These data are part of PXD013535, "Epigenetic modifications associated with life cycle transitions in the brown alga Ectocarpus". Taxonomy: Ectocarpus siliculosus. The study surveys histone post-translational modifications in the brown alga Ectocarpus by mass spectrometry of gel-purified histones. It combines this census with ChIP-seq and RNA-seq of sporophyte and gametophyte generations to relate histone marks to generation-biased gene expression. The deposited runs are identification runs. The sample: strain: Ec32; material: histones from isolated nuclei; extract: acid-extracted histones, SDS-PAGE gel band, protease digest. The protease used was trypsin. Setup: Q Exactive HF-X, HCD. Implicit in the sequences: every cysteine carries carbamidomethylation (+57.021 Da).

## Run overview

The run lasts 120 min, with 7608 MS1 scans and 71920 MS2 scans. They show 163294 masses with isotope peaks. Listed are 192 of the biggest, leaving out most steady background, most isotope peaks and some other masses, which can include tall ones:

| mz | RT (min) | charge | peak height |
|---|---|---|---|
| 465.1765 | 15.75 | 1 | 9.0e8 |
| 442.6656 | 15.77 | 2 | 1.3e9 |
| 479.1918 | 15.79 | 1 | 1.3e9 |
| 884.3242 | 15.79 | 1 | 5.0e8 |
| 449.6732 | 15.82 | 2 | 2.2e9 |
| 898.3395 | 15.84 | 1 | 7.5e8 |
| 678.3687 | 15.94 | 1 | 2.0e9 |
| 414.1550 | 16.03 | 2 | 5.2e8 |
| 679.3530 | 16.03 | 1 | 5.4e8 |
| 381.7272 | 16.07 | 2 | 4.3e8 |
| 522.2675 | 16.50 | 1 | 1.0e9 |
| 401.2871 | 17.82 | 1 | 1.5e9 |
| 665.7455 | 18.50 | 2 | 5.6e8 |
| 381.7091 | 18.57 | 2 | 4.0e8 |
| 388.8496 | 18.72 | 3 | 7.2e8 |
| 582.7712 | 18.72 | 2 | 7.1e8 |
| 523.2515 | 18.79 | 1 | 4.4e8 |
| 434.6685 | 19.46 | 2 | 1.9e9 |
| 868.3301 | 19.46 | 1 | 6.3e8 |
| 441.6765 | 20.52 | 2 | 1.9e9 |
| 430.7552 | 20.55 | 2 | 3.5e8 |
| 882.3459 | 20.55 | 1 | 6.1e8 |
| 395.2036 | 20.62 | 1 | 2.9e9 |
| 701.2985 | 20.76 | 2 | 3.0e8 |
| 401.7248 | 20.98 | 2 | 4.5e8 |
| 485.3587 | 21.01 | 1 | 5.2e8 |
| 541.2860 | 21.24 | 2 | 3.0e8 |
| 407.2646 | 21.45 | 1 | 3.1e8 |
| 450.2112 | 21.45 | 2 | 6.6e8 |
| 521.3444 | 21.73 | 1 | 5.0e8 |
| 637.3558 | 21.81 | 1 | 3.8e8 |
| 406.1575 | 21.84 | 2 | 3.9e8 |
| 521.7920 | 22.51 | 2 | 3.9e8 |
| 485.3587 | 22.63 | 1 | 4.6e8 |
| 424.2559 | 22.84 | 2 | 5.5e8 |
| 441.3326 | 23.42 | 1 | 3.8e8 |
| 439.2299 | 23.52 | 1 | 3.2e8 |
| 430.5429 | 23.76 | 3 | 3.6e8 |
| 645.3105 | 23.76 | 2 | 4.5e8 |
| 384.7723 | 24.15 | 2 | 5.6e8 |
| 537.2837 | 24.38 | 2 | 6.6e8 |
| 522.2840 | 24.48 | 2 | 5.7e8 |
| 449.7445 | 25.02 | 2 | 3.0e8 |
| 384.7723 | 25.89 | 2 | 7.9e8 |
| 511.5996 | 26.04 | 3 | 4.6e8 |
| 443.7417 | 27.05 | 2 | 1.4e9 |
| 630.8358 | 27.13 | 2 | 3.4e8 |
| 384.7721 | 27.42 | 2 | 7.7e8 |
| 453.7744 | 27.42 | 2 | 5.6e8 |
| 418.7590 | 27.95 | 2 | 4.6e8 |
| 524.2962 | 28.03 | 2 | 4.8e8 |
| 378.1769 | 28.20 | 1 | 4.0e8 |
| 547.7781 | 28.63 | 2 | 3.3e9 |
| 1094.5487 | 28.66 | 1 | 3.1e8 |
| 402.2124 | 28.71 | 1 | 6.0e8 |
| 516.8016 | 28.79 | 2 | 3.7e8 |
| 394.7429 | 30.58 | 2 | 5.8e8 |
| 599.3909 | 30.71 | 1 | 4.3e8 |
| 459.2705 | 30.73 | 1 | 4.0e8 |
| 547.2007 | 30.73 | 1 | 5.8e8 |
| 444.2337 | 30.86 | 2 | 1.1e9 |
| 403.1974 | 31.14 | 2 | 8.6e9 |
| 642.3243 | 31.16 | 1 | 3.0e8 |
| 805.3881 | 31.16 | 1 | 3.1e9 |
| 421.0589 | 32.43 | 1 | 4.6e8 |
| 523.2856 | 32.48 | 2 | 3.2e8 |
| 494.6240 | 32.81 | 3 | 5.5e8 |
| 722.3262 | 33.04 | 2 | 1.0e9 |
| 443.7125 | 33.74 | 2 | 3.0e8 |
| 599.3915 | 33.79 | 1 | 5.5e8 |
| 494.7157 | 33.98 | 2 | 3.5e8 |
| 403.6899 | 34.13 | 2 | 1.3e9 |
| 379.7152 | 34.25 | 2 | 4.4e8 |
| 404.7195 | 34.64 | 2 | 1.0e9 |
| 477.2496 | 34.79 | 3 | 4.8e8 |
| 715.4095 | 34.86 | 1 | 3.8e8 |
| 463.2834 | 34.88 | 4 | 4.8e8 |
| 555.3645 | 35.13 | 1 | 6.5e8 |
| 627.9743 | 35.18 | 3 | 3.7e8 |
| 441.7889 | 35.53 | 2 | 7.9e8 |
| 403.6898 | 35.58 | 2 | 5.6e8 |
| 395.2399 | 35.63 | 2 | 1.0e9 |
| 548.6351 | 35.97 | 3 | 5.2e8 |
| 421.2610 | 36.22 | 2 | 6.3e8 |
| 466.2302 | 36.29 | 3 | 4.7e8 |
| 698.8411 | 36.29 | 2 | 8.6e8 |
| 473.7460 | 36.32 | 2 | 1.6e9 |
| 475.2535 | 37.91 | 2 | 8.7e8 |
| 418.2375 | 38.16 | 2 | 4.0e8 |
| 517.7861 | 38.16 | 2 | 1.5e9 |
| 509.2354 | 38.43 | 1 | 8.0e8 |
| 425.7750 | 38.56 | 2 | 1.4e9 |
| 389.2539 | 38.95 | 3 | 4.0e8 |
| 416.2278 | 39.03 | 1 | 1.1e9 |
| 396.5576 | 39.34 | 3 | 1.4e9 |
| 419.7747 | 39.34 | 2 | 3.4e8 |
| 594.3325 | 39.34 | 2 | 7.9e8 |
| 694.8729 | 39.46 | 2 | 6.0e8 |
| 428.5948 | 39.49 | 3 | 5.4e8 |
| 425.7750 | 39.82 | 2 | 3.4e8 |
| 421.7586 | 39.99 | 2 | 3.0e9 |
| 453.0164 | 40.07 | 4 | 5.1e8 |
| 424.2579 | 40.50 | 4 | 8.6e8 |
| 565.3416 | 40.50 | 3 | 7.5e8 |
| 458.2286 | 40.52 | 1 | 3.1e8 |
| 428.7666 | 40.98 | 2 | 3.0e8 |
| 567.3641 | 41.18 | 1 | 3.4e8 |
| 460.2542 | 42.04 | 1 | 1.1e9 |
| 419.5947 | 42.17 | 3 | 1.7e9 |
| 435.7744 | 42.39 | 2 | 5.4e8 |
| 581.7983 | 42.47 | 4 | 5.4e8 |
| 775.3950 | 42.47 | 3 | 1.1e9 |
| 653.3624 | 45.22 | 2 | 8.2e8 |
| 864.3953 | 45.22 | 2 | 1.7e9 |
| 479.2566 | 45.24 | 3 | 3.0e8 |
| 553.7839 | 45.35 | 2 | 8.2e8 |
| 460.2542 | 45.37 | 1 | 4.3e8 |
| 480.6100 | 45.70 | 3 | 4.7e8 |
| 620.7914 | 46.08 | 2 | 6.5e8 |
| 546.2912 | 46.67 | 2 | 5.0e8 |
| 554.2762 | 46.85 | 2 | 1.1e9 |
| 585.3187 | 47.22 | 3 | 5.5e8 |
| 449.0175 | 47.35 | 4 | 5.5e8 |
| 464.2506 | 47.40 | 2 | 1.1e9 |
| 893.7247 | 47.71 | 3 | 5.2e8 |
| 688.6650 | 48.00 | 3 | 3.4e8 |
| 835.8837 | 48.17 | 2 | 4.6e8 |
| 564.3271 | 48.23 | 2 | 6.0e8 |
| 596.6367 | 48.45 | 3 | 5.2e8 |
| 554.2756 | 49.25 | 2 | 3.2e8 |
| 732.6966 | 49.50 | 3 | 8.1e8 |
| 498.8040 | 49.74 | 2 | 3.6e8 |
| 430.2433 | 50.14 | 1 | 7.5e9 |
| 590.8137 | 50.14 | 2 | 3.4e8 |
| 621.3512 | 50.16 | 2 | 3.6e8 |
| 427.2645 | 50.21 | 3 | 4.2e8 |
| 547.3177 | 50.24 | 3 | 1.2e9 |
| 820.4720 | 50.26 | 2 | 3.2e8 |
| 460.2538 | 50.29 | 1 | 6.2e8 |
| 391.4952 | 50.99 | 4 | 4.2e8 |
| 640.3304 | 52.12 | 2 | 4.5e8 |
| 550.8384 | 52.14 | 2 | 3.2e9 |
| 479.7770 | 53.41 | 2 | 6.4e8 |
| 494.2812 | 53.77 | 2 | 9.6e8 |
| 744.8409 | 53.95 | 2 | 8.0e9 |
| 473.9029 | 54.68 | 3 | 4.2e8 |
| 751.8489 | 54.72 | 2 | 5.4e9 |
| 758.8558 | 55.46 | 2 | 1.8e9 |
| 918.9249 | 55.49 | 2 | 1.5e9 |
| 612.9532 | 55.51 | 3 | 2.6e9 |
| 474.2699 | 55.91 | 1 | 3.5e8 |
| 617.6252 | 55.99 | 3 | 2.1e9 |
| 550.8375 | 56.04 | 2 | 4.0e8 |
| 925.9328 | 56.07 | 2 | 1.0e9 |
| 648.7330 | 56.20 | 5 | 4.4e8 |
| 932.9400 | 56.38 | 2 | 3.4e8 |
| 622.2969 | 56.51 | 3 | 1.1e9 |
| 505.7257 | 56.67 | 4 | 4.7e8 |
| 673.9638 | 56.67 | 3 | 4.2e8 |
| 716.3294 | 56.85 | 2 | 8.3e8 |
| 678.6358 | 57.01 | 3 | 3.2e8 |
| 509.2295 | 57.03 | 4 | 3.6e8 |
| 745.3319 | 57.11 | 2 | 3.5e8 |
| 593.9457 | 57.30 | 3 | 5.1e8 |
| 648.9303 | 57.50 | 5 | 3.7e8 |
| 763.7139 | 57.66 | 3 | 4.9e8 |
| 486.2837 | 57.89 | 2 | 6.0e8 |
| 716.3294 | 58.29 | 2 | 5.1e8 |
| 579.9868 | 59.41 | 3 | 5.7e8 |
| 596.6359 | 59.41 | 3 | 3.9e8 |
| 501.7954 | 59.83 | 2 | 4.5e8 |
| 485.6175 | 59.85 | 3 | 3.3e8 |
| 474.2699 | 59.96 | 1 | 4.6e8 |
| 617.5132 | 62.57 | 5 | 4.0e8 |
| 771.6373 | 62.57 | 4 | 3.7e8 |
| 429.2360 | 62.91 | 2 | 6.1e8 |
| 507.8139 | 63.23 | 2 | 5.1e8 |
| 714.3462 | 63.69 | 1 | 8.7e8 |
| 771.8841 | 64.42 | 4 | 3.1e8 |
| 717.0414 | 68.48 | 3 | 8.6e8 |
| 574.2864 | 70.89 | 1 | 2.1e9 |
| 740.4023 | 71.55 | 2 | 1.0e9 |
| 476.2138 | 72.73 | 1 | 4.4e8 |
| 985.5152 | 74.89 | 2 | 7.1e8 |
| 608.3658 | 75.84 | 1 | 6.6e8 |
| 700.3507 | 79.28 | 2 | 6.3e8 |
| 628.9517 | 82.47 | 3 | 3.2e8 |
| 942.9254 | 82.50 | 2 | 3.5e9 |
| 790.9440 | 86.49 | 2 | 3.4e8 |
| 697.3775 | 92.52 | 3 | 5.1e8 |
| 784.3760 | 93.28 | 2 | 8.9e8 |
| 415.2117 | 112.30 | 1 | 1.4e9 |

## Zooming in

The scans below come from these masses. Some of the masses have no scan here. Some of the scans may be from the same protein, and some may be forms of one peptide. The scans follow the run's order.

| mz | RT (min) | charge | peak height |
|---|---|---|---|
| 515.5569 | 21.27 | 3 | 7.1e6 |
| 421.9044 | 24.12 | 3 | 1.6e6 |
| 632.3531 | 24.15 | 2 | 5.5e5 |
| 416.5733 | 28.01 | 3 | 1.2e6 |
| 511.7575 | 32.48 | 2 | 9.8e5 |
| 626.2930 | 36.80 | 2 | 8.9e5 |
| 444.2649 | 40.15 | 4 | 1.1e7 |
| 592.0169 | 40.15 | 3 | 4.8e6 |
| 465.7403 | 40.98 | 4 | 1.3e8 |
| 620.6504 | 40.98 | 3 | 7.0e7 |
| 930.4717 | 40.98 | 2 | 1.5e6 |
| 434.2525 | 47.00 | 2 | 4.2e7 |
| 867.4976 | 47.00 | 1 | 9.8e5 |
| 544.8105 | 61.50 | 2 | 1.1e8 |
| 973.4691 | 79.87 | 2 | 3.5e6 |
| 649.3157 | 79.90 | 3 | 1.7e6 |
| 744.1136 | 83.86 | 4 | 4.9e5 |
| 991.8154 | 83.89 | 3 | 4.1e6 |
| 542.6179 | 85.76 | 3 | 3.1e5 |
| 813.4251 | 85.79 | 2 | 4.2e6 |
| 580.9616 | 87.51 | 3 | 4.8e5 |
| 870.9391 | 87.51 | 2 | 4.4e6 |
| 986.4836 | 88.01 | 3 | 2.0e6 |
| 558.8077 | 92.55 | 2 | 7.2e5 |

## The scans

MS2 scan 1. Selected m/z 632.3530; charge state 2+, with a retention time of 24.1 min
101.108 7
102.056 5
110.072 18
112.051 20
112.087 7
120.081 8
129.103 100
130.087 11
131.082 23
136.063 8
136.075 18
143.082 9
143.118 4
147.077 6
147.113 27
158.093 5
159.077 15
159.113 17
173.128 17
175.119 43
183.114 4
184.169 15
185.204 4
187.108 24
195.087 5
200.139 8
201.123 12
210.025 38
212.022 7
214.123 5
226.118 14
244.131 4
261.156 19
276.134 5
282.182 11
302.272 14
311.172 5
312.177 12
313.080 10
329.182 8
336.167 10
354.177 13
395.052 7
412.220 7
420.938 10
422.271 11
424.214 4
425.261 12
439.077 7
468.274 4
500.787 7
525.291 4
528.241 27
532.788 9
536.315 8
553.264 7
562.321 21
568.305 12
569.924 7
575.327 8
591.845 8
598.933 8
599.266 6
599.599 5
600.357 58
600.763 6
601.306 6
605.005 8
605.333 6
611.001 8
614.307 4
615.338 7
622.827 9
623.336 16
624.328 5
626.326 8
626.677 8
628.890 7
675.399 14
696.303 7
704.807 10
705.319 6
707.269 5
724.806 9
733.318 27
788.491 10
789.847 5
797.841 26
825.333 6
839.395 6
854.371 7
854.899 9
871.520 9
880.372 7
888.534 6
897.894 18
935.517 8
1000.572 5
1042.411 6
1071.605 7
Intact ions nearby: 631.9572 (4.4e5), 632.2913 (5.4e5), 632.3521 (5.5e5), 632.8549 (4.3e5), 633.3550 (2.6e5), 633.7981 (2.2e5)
Identified fragments: a1+ 101.108 | imm(E) 102.056 | imm(H) 110.072 | imm(R-NH3) 112.087 | y1-NH3+ 158.093 | y1+ 175.119 | b2-NH3+ 183.114 | b2+ 200.139 | b3-H2O+ 311.172 | y2+ 312.177 | b3+ 329.182 | b4-CH4SO+ 412.220 | y3+ 425.261 | y8-CH4SO++ 500.787 | y8++ 532.788 | y4+ 562.321 | y9++ 568.305 | parent-CH4SO++ 600.357 | y5+ 675.399 | y6+ 788.491 | b8-CH4SO+ 888.534 | y7+ 935.517 | y8-CH4SO+ 1000.572 | y9-CH4SO+ 1071.605
Likeliest peptide: KAEM[Oxidation]ILHLHR
Chance of being right: 99%

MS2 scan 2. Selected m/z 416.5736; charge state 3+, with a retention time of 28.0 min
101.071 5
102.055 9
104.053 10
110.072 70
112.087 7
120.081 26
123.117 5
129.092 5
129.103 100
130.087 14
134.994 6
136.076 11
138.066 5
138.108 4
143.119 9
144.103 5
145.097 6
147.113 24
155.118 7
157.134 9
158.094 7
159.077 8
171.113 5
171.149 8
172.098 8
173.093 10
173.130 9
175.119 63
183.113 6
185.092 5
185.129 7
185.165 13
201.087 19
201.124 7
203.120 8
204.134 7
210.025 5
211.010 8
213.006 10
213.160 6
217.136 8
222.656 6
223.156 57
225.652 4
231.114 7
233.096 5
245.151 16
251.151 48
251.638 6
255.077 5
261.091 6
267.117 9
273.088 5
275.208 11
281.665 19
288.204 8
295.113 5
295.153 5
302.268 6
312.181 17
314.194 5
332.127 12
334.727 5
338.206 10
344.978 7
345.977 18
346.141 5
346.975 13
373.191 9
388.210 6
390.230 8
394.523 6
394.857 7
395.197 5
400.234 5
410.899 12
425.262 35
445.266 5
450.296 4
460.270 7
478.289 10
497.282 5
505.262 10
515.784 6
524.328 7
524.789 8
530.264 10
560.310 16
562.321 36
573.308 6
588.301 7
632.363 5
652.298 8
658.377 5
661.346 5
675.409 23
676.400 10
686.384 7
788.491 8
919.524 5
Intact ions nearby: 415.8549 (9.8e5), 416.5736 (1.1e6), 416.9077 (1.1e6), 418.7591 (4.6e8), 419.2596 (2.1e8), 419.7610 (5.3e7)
Relative to scan 1, the neutral mass is about 15.99 Da lighter. Shared peaks include scan 1's y1+, y2+, y3+, y4+, y5+ and y6+. Moved by the same mass, divided by the ion's charge: scan 1's y7+ to 919.524, y8++ to 524.789, y9++ to 560.310.
Identified fragments: imm(E) 102.055 | imm(M) 104.053 | imm(H) 110.072 | imm(R-NH3) 112.087 | y1-NH3+ 158.094 | y1+ 175.119 | b2-NH3+ 183.113 | y4++ 281.665 | y2-NH3+ 295.153 | y2+ 312.181 | int. AEM 332.127 | y5++ 338.206 | int. HLH 388.210 | parent-NH3+++ 410.899 | y3+ 425.262 | y7++ 460.270 | y8-H2O++ 515.784 | y8++ 524.789 | y9++ 560.310 | y4+ 562.321 | b5+ 573.308 | y5-NH3+ 658.377 | y5+ 675.409 | b6+ 686.384 | y6+ 788.491 | y7+ 919.524
Likeliest peptide: KAEMILHLHR
Chance of being right: 99%

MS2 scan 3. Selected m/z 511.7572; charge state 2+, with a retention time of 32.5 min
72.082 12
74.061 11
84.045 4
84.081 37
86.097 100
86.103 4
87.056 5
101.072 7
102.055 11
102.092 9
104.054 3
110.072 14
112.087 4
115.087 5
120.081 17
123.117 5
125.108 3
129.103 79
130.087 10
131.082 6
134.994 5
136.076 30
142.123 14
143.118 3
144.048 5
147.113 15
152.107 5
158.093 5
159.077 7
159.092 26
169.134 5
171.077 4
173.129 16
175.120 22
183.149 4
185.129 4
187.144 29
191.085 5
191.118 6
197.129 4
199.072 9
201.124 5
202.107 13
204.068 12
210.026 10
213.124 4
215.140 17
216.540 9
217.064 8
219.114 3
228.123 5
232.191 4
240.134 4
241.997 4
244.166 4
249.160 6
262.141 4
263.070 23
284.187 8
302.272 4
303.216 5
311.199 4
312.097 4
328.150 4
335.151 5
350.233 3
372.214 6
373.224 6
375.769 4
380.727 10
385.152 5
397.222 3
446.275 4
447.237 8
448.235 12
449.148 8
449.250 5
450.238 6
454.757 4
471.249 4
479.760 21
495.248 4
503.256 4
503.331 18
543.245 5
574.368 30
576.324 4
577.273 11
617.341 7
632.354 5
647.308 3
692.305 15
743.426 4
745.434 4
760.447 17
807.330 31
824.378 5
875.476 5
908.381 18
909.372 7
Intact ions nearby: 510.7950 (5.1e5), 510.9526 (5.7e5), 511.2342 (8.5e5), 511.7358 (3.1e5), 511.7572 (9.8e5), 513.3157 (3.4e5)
Identified fragments: imm(K-NH3) 84.081 | imm(L/I) 86.097 | imm(M) 104.054 | imm(R-NH3) 112.087 | y1-H2O+ 129.103 | y1-NH3+ 130.087 | y1+ 147.113 | imm(W) 159.092 | b2-CH4SO+ 199.072 | b2+ 263.070 | y2+ 303.216 | y6-NH3++ 372.214 | y6++ 380.727 | b3-CH4SO+ 385.152 | b3+ 449.148 | parent-CH4SO++ 479.760 | y4+ 503.331 | y5+ 574.368 | y6-NH3+ 743.426 | y6+ 760.447 | y7+ 875.476
Likeliest peptide: M[Oxidation]DWASLRK
Chance of being right: 99%

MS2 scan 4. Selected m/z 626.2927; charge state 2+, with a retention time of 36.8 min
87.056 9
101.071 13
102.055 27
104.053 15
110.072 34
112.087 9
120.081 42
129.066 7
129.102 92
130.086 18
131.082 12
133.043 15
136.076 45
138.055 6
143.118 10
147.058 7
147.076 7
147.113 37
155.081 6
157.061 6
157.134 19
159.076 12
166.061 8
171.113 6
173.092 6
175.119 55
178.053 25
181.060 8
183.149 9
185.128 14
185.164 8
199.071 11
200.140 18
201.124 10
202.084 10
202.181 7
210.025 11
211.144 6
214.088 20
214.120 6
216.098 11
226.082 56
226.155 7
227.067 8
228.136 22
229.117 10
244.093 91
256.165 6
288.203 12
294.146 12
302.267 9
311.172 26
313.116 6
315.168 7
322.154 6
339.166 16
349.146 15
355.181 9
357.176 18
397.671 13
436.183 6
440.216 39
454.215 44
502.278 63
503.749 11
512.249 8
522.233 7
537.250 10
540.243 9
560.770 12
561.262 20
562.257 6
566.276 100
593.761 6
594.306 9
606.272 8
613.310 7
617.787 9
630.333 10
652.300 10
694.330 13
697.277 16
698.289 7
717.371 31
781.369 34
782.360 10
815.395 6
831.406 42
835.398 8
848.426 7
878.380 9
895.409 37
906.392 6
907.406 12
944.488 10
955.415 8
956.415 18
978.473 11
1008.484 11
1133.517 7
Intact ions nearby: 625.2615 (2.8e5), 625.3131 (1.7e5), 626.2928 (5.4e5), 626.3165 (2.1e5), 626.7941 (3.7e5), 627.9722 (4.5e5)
Identified fragments: imm(N) 87.056 | imm(Q) 101.071 | a1+ 102.055 | imm(M) 104.053 | imm(R-NH3) 112.087 | imm(F) 120.081 | y1+ 175.119 | a2+ 216.098 | b2-H2O+ 226.082 | b2-NH3+ 227.067 | b2+ 244.093 | int. INS 315.168 | y2+ 322.154 | b3-H2O+ 339.166 | b3+ 357.176 | y4-CH4SO+ 502.278 | b5-H2O+ 540.243 | y4+ 566.276 | y5-CH4SO+ 630.333 | y5+ 694.330 | y6-CH4SO+ 717.371 | y6+ 781.369 | y7-CH4SO+ 831.406 | y7-NH3+ 878.380 | y7+ 895.409
Likeliest peptide: ENINSQPFM[Oxidation]R
Chance of being right: 99%

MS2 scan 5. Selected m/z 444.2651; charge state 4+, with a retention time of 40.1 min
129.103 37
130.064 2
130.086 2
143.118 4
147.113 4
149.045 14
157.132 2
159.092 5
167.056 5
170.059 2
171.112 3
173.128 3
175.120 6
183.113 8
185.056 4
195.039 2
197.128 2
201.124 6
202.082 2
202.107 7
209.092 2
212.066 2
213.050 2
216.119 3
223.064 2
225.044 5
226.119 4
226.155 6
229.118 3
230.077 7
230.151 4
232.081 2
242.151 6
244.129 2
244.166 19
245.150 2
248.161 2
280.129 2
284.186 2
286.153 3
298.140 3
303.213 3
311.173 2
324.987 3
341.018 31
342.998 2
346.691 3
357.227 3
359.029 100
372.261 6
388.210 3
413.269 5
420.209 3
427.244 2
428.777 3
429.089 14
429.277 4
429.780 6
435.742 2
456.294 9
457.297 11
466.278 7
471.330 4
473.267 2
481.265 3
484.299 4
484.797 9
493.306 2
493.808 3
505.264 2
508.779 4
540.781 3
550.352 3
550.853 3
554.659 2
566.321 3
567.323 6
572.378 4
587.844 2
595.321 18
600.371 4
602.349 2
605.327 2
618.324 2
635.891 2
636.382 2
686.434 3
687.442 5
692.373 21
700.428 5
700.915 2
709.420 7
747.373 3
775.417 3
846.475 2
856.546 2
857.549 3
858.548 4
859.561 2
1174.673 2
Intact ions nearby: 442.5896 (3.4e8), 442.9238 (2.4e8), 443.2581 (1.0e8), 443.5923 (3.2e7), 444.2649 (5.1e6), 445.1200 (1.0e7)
Identified fragments: y1-H2O+ 129.103 | y1-NH3+ 130.086 | y1+ 147.113 | a2+ 201.124 | y2-H2O+ 226.155 | b2+ 229.118 | b4-NH3++ 244.129 | y2+ 244.166 | y3+ 372.261 | y4+ 471.330 | b8++ 481.265 | b10++ 566.321 | y5+ 572.378 | y12++ 635.891 | y13-NH3++ 700.915 | y13++ 709.420
Likeliest peptide: LDKFGRPFLGATVKPK
Chance of being right: 90%

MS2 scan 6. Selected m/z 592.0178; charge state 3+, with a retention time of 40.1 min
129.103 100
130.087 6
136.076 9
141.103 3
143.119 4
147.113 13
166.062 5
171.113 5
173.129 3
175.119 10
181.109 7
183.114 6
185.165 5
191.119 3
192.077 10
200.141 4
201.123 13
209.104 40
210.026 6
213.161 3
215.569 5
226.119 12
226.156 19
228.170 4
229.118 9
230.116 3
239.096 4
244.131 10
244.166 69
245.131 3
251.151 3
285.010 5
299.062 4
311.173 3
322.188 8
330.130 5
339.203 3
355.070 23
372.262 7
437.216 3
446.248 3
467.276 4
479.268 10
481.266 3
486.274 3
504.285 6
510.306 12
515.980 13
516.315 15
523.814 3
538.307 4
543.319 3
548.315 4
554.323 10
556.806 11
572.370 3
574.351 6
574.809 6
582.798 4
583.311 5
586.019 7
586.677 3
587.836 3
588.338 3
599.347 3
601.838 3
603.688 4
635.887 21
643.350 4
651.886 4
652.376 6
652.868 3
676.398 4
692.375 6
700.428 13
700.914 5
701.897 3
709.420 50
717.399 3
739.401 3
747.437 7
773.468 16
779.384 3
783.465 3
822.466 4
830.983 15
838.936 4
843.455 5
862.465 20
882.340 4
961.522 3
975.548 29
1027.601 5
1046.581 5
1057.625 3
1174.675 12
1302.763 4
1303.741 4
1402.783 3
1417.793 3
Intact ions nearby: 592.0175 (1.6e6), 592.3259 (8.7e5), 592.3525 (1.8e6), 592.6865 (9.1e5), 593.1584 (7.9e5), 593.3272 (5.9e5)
The same neutral mass as scan 5, at another charge and at about the same time. Shared peaks include that scan's b2+, b8++, y1+, y2+, y3+, y5+, y12++ and y13++.
Identified fragments: y1-H2O+ 129.103 | y1-NH3+ 130.087 | y1+ 147.113 | a2+ 201.123 | y2-H2O+ 226.156 | b2+ 229.118 | int. GAT 230.116 | b4-NH3++ 244.131 | y2+ 244.166 | b3-H2O+ 339.203 | y3+ 372.262 | b8++ 481.266 | b4-H2O+ 486.274 | b4+ 504.285 | y14+++ 515.980 | y14+++ 13C 516.315 | y15+++ 554.323 | y5+ 572.370 | parent-H2O+++ 586.019 | b11++ 601.838 | y12++ 635.887 | b12-H2O++ 643.350 | y7+ 700.428 | y13-NH3++ 700.914 | b13++ 701.897 | y13++ 709.420 | b6+ 717.399 | y14++ 773.468 | y15-NH3++ 822.466 | y15++ 830.983 | b8+ 961.522 | b13+ 1402.783
Likeliest peptide: LDKFGRPFLGATVKPK
Chance of being right: 99%

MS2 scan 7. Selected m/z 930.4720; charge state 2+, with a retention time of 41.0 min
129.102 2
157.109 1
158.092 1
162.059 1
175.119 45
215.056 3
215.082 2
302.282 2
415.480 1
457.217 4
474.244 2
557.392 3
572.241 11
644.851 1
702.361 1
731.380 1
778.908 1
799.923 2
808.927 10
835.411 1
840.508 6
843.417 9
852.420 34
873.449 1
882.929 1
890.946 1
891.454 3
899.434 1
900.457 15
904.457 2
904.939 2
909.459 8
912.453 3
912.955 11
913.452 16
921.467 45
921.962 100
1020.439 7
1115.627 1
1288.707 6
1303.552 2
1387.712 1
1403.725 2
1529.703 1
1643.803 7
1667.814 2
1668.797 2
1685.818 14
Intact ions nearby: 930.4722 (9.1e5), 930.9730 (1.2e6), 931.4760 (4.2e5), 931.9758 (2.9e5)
Identified fragments: y1-H2O+ 157.109 | y1-NH3+ 158.092 | y1+ 175.119 | b4+ 457.217 | y4+ 557.392 | b5+ 572.241 | y11++ 644.851 | y12++ 702.361 | y14-H2O++ 799.923 | y14++ 808.927 | y7+ 840.508 | b15++ 843.417 | y15++ 873.449 | parent-H2O++ 921.467 | parent-NH3++ 921.962 | b9+ 1020.439 | y11+ 1288.707 | b12+ 1303.552 | y12+ 1403.725 | b14+ 1529.703 | b15-H2O+ 1667.814 | b15-NH3+ 1668.797 | b15+ 1685.818
Likeliest peptide: NEGRDYVGEGPEILRR
Chance of being right: 99%

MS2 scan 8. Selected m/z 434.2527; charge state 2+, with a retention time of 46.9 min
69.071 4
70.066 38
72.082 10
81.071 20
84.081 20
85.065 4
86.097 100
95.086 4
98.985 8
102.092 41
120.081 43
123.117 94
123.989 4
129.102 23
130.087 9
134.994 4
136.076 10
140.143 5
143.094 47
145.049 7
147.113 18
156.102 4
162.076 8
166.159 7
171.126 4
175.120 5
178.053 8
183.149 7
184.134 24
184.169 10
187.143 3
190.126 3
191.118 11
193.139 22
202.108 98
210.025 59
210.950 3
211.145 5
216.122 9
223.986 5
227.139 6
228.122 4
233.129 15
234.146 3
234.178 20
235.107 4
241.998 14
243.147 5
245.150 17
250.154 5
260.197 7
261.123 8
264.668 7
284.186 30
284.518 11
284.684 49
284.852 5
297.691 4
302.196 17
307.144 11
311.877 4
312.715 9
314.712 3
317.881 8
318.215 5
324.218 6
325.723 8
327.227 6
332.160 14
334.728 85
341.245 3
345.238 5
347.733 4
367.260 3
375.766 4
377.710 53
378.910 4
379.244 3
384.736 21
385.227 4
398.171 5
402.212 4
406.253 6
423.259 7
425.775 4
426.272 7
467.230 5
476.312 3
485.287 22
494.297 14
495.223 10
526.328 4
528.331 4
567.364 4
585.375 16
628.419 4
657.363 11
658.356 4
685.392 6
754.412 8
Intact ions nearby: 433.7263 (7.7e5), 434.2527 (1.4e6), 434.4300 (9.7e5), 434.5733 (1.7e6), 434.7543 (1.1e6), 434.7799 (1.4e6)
Identified fragments: imm(P) 70.066 | imm(K-NH3) 84.081 | imm(L/I) 86.097 | y1-H2O+ 129.102 | y1-NH3+ 130.087 | imm(Y) 136.076 | y1+ 147.113 | a2+ 183.149 | b2+ 211.145 | y2+ 260.197 | y6++ 377.710 | y3+ 423.259 | y4+ 494.297 | y5+ 657.363 | y6+ 754.412
Likeliest peptide: IPYAYLK
Chance of being right: 99%

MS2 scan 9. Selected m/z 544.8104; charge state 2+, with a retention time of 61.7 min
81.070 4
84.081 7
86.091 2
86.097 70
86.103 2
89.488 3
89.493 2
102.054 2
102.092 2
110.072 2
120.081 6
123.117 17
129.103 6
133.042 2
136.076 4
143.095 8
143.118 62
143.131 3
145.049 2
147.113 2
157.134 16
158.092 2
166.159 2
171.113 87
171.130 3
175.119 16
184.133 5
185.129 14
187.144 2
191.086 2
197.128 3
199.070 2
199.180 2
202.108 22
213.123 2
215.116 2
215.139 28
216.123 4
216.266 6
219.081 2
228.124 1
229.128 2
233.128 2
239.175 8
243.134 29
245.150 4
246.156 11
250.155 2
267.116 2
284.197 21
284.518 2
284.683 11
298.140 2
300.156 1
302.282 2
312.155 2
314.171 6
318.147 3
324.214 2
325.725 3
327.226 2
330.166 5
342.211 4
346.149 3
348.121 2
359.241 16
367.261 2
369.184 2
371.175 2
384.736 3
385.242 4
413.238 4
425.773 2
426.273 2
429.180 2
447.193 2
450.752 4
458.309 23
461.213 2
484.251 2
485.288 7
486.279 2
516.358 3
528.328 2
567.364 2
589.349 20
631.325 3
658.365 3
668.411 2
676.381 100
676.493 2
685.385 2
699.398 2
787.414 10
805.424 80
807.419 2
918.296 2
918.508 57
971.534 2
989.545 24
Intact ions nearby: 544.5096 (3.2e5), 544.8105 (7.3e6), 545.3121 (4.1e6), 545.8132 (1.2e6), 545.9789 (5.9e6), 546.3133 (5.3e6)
Identified fragments: imm(L/I) 86.097 | imm(E) 102.054 | a2+ 143.118 | int. AL-CO 157.134 | y1-NH3+ 158.092 | b2+ 171.113 | y1+ 175.119 | int. AL 185.129 | int. SM-CO 191.086 | int. LE-CO 215.139 | int. SM 219.081 | y2-NH3+ 229.128 | int. LE 243.134 | y2+ 246.156 | b3+ 284.197 | int. LES-H2O 312.155 | int. ALE 314.171 | int. SMV 318.147 | int. LES 330.166 | y3-NH3+ 342.211 | int. ESM 348.121 | y3+ 359.241 | a4+ 385.242 | b4+ 413.238 | int. ESMV 447.193 | y8-H2O++ 450.752 | y4+ 458.309 | y5+ 589.349 | y6-H2O+ 658.365 | y6+ 676.381 | y7-H2O+ 787.414 | y7+ 805.424 | y8+ 918.508 | y9-H2O+ 971.534 | y9+ 989.545
Likeliest peptide: VALESMVLAR
Chance of being right: 99%

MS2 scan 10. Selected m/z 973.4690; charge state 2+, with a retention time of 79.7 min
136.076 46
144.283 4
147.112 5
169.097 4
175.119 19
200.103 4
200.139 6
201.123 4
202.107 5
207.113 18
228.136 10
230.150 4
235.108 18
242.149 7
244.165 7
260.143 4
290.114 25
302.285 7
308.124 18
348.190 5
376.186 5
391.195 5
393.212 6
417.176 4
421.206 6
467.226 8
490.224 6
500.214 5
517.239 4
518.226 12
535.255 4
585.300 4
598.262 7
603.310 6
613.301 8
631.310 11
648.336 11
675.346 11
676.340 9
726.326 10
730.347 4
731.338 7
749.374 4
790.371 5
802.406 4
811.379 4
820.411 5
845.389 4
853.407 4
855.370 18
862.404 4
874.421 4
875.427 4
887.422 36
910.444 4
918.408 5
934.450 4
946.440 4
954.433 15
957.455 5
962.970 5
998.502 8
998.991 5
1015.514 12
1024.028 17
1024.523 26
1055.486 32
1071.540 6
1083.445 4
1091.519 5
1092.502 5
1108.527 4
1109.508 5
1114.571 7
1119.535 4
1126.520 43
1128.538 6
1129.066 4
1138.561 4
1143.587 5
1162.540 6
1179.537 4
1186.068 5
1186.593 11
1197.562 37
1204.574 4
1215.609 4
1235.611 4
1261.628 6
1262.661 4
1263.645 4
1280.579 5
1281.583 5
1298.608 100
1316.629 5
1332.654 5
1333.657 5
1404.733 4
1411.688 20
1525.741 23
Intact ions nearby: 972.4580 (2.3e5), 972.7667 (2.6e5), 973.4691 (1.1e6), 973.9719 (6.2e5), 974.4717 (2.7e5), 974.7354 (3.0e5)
Identified fragments: imm(Y) 136.076 | y1+ 175.119 | int. LN-CO 200.139 | int. TV 201.123 | int. LN 228.136 | b3-H2O+ 290.114 | b3+ 308.124 | int. YLN 391.195 | a4+ 393.212 | b4+ 421.206 | y3+ 467.226 | b5-H2O+ 517.239 | b5-NH3+ 518.226 | b5+ 535.255 | y4+ 598.262 | b6-NH3+ 631.310 | b6+ 648.336 | y5+ 726.326 | b7+ 749.374 | b8-H2O+ 802.406 | b8+ 820.411 | y6+ 855.370 | b9-NH3+ 874.421 | y7+ 954.433 | y8+ 1055.486 | y9-H2O+ 1108.527 | y9-NH3+ 1109.508 | y9+ 1126.520 | y10-H2O+ 1179.537 | y10+ 1197.562 | y11-H2O+ 1280.579 | y11-NH3+ 1281.583 | y11+ 1298.608 | y12+ 1411.688 | y13+ 1525.741
Likeliest peptide: GSYLNITAATVEQMYER
Chance of being right: 99%

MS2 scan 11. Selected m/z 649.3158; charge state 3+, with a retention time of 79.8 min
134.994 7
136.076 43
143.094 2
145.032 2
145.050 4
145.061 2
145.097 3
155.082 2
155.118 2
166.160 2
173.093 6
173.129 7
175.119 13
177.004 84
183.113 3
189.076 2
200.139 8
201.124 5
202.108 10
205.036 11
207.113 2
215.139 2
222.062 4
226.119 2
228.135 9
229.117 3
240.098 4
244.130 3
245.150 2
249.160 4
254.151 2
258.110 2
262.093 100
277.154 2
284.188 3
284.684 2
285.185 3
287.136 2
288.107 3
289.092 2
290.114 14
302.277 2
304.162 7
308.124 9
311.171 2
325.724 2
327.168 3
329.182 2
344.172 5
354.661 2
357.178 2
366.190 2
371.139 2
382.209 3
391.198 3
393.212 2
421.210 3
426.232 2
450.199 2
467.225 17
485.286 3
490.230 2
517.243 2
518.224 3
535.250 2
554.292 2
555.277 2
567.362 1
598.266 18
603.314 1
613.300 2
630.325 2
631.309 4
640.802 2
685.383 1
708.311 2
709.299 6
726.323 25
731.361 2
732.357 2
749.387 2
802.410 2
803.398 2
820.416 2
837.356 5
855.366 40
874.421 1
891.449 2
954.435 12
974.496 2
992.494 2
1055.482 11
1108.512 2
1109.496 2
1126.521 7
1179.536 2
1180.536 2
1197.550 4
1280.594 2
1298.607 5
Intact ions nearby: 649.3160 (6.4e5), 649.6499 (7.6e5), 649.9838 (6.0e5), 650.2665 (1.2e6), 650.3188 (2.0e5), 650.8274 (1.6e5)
The same neutral mass as scan 10, at another charge and at about the same time. Recurring here: that scan's y4+, y5+, y6+, y7+, y8+, y9+, y10+ and y11+.
Identified fragments: imm(Y) 136.076 | b2+ 145.061 | int. TA-CO 145.097 | int. TA-H2O 155.082 | int. TA 173.093 | int. TV-CO 173.129 | y1+ 175.119 | int. TV-H2O 183.113 | int. LN-CO 200.139 | int. TV 201.124 | int. IT 215.139 | int. TAA-H2O 226.119 | int. LN 228.135 | int. VE 229.117 | int. EQ-H2O 240.098 | int. TAA 244.130 | int. YL-CO 249.160 | int. EQ 258.110 | int. YL 277.154 | y2-NH3+ 287.136 | b3-H2O+ 290.114 | y2+ 304.162 | b3+ 308.124 | int. NIT-H2O 311.171 | int. NIT 329.182 | y5-H2O++ 354.661 | int. VEQ 357.178 | int. YLN 391.198 | a4+ 393.212 | b4+ 421.210 | y3-NH3+ 450.199 | y3+ 467.225 | b5-H2O+ 517.243 | b5-NH3+ 518.224 | b5+ 535.250 | y4+ 598.266 | b6-H2O+ 630.325 | b6-NH3+ 631.309 | y11-H2O++ 640.802 | y5-H2O+ 708.311 | y5-NH3+ 709.299 | y5+ 726.323 | b7-NH3+ 732.357 | b7+ 749.387 | b8-H2O+ 802.410 | b8-NH3+ 803.398 | b8+ 820.416 | y6-H2O+ 837.356 | y6+ 855.366 | b9-NH3+ 874.421 | b9+ 891.449 | y7+ 954.435 | b10-H2O+ 974.496 | y8+ 1055.482 | y9-H2O+ 1108.512 | y9-NH3+ 1109.496 | y9+ 1126.521 | y10-H2O+ 1179.536 | y10-NH3+ 1180.536 | y10+ 1197.550 | y11-H2O+ 1280.594 | y11+ 1298.607
Likeliest peptide: GSYLNITAATVEQMYER
Chance of being right: 99%

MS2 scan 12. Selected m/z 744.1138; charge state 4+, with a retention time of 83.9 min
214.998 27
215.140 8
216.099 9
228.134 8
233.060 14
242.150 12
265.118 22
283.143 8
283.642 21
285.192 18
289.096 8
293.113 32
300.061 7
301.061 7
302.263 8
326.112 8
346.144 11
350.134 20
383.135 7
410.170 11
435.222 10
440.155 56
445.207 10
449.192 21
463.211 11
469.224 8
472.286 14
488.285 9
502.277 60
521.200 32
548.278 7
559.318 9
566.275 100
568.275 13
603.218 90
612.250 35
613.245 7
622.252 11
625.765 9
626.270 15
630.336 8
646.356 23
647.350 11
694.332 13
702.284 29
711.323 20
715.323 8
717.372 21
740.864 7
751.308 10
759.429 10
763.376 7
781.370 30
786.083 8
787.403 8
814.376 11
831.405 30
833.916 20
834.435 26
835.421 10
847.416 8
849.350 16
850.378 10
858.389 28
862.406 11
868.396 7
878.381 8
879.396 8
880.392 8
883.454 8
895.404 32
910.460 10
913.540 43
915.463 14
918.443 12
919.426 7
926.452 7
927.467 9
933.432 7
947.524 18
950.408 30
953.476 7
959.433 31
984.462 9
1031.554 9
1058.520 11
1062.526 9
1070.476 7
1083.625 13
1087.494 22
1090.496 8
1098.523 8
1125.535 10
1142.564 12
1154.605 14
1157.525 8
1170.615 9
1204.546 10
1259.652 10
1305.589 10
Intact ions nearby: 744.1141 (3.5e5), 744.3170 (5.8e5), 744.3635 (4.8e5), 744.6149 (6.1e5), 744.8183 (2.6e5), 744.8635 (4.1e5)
Relative to scan 4, this peptide measures about 1721.86 Da heavier. Shared peaks include scan 4's y4+, y5+, y6+ and y7+.
Identified fragments: y4++ 283.642 | y3+ 469.224 | y4-CH4SO+ 502.277 | b5+ 548.278 | y4+ 566.275 | y5-CH4SO+ 630.336 | y5+ 694.332 | y6-CH4SO+ 717.372 | y6+ 781.370 | y7-NH3+ 878.381 | y7+ 895.404 | b17++ 926.452 | y16-NH3++ 984.462
Likeliest peptide: VVYEGLTGGLDFLKDDENINSQPFM[Oxidation]R
Chance of being right: 90%

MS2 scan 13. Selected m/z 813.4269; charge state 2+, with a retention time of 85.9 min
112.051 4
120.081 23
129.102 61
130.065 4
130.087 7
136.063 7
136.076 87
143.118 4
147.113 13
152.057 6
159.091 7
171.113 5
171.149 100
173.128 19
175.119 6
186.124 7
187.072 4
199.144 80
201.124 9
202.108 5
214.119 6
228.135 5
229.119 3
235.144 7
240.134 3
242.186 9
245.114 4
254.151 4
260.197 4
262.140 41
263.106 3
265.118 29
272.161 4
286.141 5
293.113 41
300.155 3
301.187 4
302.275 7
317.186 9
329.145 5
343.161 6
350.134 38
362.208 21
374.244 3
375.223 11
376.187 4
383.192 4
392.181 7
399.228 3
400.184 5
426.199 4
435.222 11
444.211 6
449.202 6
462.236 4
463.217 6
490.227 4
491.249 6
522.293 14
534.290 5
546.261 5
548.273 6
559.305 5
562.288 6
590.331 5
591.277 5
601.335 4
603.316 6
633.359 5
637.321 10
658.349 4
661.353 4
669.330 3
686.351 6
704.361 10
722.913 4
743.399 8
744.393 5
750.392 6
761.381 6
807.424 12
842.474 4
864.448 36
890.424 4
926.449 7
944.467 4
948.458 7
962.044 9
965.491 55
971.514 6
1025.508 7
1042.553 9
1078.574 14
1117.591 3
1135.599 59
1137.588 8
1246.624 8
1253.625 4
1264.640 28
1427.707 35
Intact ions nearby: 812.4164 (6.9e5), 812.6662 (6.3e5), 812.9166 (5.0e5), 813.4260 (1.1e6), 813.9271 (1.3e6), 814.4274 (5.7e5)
Identified fragments: imm(F) 120.081 | imm(Y) 136.076 | int. GL-CO 143.118 | int. GL 171.113 | a2+ 171.149 | int. EG 187.072 | b2+ 199.144 | int. LD-CO 201.124 | int. GGL 228.135 | int. LD 229.119 | int. LK 242.186 | y2-NH3+ 245.114 | int. GLT-H2O 254.151 | y2+ 262.140 | int. YE-CO 265.118 | int. GLT 272.161 | int. GLD 286.141 | int. YE 293.113 | int. EGL 300.155 | int. GGLD 343.161 | int. YEG 350.134 | b3+ 362.208 | y3+ 375.223 | int. LDF 376.187 | int. VYE 392.181 | int. VYEG 449.202 | int. YEGL 463.217 | b4+ 491.249 | y4+ 522.293 | b5+ 548.273 | y11-H2O++ 559.305 | a6+ 633.359 | y5+ 637.321 | b6+ 661.353 | b7-H2O+ 744.393 | y7+ 807.424 | y8+ 864.448 | y9-NH3+ 948.458 | y9+ 965.491 | b10-H2O+ 971.514 | y10+ 1078.574 | y11-H2O+ 1117.591 | y11+ 1135.599 | y12-H2O+ 1246.624 | y12+ 1264.640 | y13+ 1427.707
Likeliest peptide: VVYEGLTGGLDFLKD
Chance of being right: 99%

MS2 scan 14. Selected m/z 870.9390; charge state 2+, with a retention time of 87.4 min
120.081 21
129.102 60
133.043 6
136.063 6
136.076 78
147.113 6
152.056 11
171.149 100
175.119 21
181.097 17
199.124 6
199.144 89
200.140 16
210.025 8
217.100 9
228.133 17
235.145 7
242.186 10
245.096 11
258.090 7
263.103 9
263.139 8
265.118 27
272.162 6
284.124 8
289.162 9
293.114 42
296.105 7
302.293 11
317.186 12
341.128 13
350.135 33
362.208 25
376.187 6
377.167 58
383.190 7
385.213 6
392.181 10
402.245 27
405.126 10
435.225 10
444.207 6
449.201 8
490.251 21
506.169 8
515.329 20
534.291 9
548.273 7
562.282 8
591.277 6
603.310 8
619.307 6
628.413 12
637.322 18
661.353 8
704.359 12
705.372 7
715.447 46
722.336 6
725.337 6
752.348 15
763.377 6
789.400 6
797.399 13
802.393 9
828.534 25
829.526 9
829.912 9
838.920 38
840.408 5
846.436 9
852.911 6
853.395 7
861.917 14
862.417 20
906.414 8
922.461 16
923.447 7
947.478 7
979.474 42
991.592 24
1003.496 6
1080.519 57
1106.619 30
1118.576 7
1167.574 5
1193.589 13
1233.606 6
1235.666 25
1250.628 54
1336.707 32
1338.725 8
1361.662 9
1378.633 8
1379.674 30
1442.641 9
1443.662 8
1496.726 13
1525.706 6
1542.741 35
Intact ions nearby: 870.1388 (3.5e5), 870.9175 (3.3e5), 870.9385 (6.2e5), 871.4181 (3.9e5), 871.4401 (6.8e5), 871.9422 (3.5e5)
Compared with scan 13, the neutral mass is about 115.02 Da heavier. The peaks in common include scan 13's b2+, b3+, b5+ and b6+. Moved by the same mass: that scan's y2+ to 377.167 (y3+ here), y3+ to 490.251 (y4+ here), y4+ to 637.322 (y5+ here), y5+ to 752.348 (y6+ here), y7+ to 922.461 (y8+ here).
Identified fragments: imm(F) 120.081 | imm(Y) 136.076 | a2+ 171.149 | b2+ 199.144 | int. GGL 228.133 | int. VY-CO 235.145 | int. LK 242.186 | int. DF 263.103 | int. VY 263.139 | int. YE-CO 265.118 | int. GLT 272.162 | int. YE 293.114 | int. YEG 350.135 | b3+ 362.208 | int. LDF 376.187 | y3+ 377.167 | int. VYE 392.181 | int. VYEG 449.201 | y4+ 490.251 | b5+ 548.273 | y5-H2O+ 619.307 | y5+ 637.322 | b6+ 661.353 | y6+ 752.348 | parent-NH3++ 862.417 | y8+ 922.461 | y9+ 979.474 | y10+ 1080.519 | b12-H2O+ 1233.606 | y12+ 1250.628 | y13-H2O+ 1361.662 | y13+ 1379.674 | y14-NH3+ 1525.706 | y14+ 1542.741
Likeliest peptide: VVYEGLTGGLDFLKDD
Chance of being right: 99%

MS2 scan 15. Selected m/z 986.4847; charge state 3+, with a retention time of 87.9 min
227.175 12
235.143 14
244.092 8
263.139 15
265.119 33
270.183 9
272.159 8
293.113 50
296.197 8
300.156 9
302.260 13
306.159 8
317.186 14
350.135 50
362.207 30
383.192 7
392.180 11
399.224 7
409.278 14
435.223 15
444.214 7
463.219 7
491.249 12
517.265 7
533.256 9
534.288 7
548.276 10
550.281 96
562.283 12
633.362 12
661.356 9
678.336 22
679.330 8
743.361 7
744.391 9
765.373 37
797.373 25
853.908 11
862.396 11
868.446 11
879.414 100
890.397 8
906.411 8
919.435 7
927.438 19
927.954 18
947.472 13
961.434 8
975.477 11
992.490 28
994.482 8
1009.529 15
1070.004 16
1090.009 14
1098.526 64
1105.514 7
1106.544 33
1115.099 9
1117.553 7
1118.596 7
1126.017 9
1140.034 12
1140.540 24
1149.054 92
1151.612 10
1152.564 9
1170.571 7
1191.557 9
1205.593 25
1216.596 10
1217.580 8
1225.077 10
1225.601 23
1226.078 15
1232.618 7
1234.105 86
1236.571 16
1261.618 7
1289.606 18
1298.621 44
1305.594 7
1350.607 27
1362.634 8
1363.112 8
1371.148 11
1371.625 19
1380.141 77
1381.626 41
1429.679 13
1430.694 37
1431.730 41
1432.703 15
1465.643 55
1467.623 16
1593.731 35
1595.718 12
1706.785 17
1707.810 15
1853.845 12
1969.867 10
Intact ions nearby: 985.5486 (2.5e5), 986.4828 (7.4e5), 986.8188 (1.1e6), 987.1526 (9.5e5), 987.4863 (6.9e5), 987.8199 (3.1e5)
Against scan 12, the neutral mass is about 15.99 Da lighter. Shared peaks include scan 12's b5+. Shifted by that mass: that scan's y4+ to 550.281, y5+ to 678.336, y6+ to 765.373, y7+ to 879.414.
Identified fragments: int. VY-CO 235.143 | int. EN 244.092 | int. VY 263.139 | int. YE-CO 265.119 | int. GLT 272.159 | int. YE 293.113 | int. EGL 300.156 | y2+ 306.159 | int. YEG 350.135 | b3+ 362.207 | y6++ 383.192 | int. VYE 392.180 | int. YEGL 463.219 | b4+ 491.249 | y4-NH3+ 533.256 | b5+ 548.276 | y4+ 550.281 | a6+ 633.362 | b6+ 661.356 | y5+ 678.336 | b7-H2O+ 744.391 | y6+ 765.373 | y13++ 797.373 | y14++ 853.908 | y7-NH3+ 862.396 | y7+ 879.414 | y15++ 927.438 | y8-NH3+ 975.477 | y8+ 992.490 | y18++ 1070.004 | y19-NH3++ 1090.009 | y19++ 1098.526 | y9+ 1106.544 | y20-H2O++ 1140.034 | b21++ 1140.540 | y20++ 1149.054 | y21++ 1205.593 | y10-H2O+ 1217.580 | y22-H2O++ 1225.077 | y22-NH3++ 1225.601 | y22++ 1234.105 | y23-H2O++ 1289.606 | y23++ 1298.621 | y11+ 1350.607 | y24-H2O++ 1371.148 | y24-NH3++ 1371.625 | y24++ 1380.141 | y25++ 1429.679 | y12+ 1465.643 | y13+ 1593.731 | y14+ 1706.785
Likeliest peptide: VVYEGLTGGLDFLKDDENINSQPFMR
Chance of being right: 99%

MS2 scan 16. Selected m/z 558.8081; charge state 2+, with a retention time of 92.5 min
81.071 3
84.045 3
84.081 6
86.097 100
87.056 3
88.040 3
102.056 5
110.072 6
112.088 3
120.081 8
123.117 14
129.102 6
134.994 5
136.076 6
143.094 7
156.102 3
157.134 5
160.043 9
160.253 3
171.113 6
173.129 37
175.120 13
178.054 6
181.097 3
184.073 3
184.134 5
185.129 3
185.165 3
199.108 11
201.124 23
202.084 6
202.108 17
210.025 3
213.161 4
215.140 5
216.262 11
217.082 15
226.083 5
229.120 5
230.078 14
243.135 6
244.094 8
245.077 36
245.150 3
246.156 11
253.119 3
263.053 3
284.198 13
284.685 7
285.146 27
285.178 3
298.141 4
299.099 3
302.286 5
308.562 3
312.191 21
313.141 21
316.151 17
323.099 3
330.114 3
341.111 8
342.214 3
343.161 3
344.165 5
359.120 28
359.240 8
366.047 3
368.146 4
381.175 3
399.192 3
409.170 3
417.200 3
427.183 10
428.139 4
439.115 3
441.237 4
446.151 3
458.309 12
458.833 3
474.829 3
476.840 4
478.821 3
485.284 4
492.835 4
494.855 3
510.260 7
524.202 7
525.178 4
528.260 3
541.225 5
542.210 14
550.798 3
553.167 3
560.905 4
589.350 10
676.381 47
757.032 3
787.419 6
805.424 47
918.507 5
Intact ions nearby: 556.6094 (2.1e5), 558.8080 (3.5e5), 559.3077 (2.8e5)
Compared with scan 9, this peptide measures about 28.00 Da heavier. Recurring here: that scan's y1+, y2+, y3+, y4+, y5+, y6+, y7+ and y8+. Shifted by that mass: that scan's b2+ to 199.108, b3+ to 312.191, b4+ to 441.237.
Identified fragments: imm(E-H2O) 84.045 | imm(L/I) 86.097 | imm(E) 102.056 | imm(R-NH3) 112.088 | a2+ 171.113 | y1+ 175.120 | b2-H2O+ 181.097 | b2+ 199.108 | y2+ 246.156 | a3+ 284.198 | b3+ 312.191 | y3-NH3+ 342.214 | y3+ 359.240 | b4+ 441.237 | y4+ 458.309 | b5-H2O+ 510.260 | b5+ 528.260 | y5+ 589.350 | y6+ 676.381 | y7-H2O+ 787.419 | y7+ 805.424 | y8+ 918.507
Likeliest peptide: [Formyl]-VALESMVLAR
Chance of being right: 90%

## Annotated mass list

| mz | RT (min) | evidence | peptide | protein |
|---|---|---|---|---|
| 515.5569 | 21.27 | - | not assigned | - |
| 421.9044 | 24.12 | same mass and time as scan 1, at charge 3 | KAEM[Oxidation]ILHLHR | rbcL |
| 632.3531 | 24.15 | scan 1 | KAEM[Oxidation]ILHLHR | rbcL |
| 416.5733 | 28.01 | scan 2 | KAEMILHLHR | rbcL |
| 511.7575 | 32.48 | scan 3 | M[Oxidation]DWASLRK | rbcL |
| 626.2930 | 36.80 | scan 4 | ENINSQPFM[Oxidation]R | rbcL |
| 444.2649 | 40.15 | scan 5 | LDKFGRPFLGATVKPK | rbcL |
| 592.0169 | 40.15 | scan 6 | LDKFGRPFLGATVKPK | rbcL |
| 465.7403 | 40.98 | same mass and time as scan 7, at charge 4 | NEGRDYVGEGPEILRR | rbcL |
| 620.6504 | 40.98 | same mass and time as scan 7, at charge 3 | NEGRDYVGEGPEILRR | rbcL |
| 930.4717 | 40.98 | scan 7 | NEGRDYVGEGPEILRR | rbcL |
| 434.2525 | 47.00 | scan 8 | IPYAYLK | rbcL |
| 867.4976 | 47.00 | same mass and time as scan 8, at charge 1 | IPYAYLK | rbcL |
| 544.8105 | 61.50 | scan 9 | VALESMVLAR | rbcL |
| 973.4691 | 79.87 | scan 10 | GSYLNITAATVEQMYER | rbcL |
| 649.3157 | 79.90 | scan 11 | GSYLNITAATVEQMYER | rbcL |
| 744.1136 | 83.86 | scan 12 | VVYEGLTGGLDFLKDDENINSQPFM[Oxidation]R | rbcL |
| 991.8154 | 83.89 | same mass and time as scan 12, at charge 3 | VVYEGLTGGLDFLKDDENINSQPFM[Oxidation]R | rbcL |
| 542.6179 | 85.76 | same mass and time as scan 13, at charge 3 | VVYEGLTGGLDFLKD | rbcL |
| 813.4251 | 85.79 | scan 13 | VVYEGLTGGLDFLKD | rbcL |
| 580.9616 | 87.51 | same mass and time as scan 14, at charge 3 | VVYEGLTGGLDFLKDD | rbcL |
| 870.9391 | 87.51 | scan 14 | VVYEGLTGGLDFLKDD | rbcL |
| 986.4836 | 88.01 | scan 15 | VVYEGLTGGLDFLKDDENINSQPFMR | rbcL |
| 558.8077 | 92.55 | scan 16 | [Formyl]-VALESMVLAR | rbcL |

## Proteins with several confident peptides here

- Scans 1, 2, 3, 4, 5, 6, 7, 8, 9, 10, 11, 12, 13, 14, 15 and 16: 11 peptides of Ribulose bisphosphate carboxylase large chain (rbcL, D1J7D6). These scans cover residues 144-150, 166-181, 192-217, 241-257, 289-298, 369-376 and 425-450 of its 488 residues.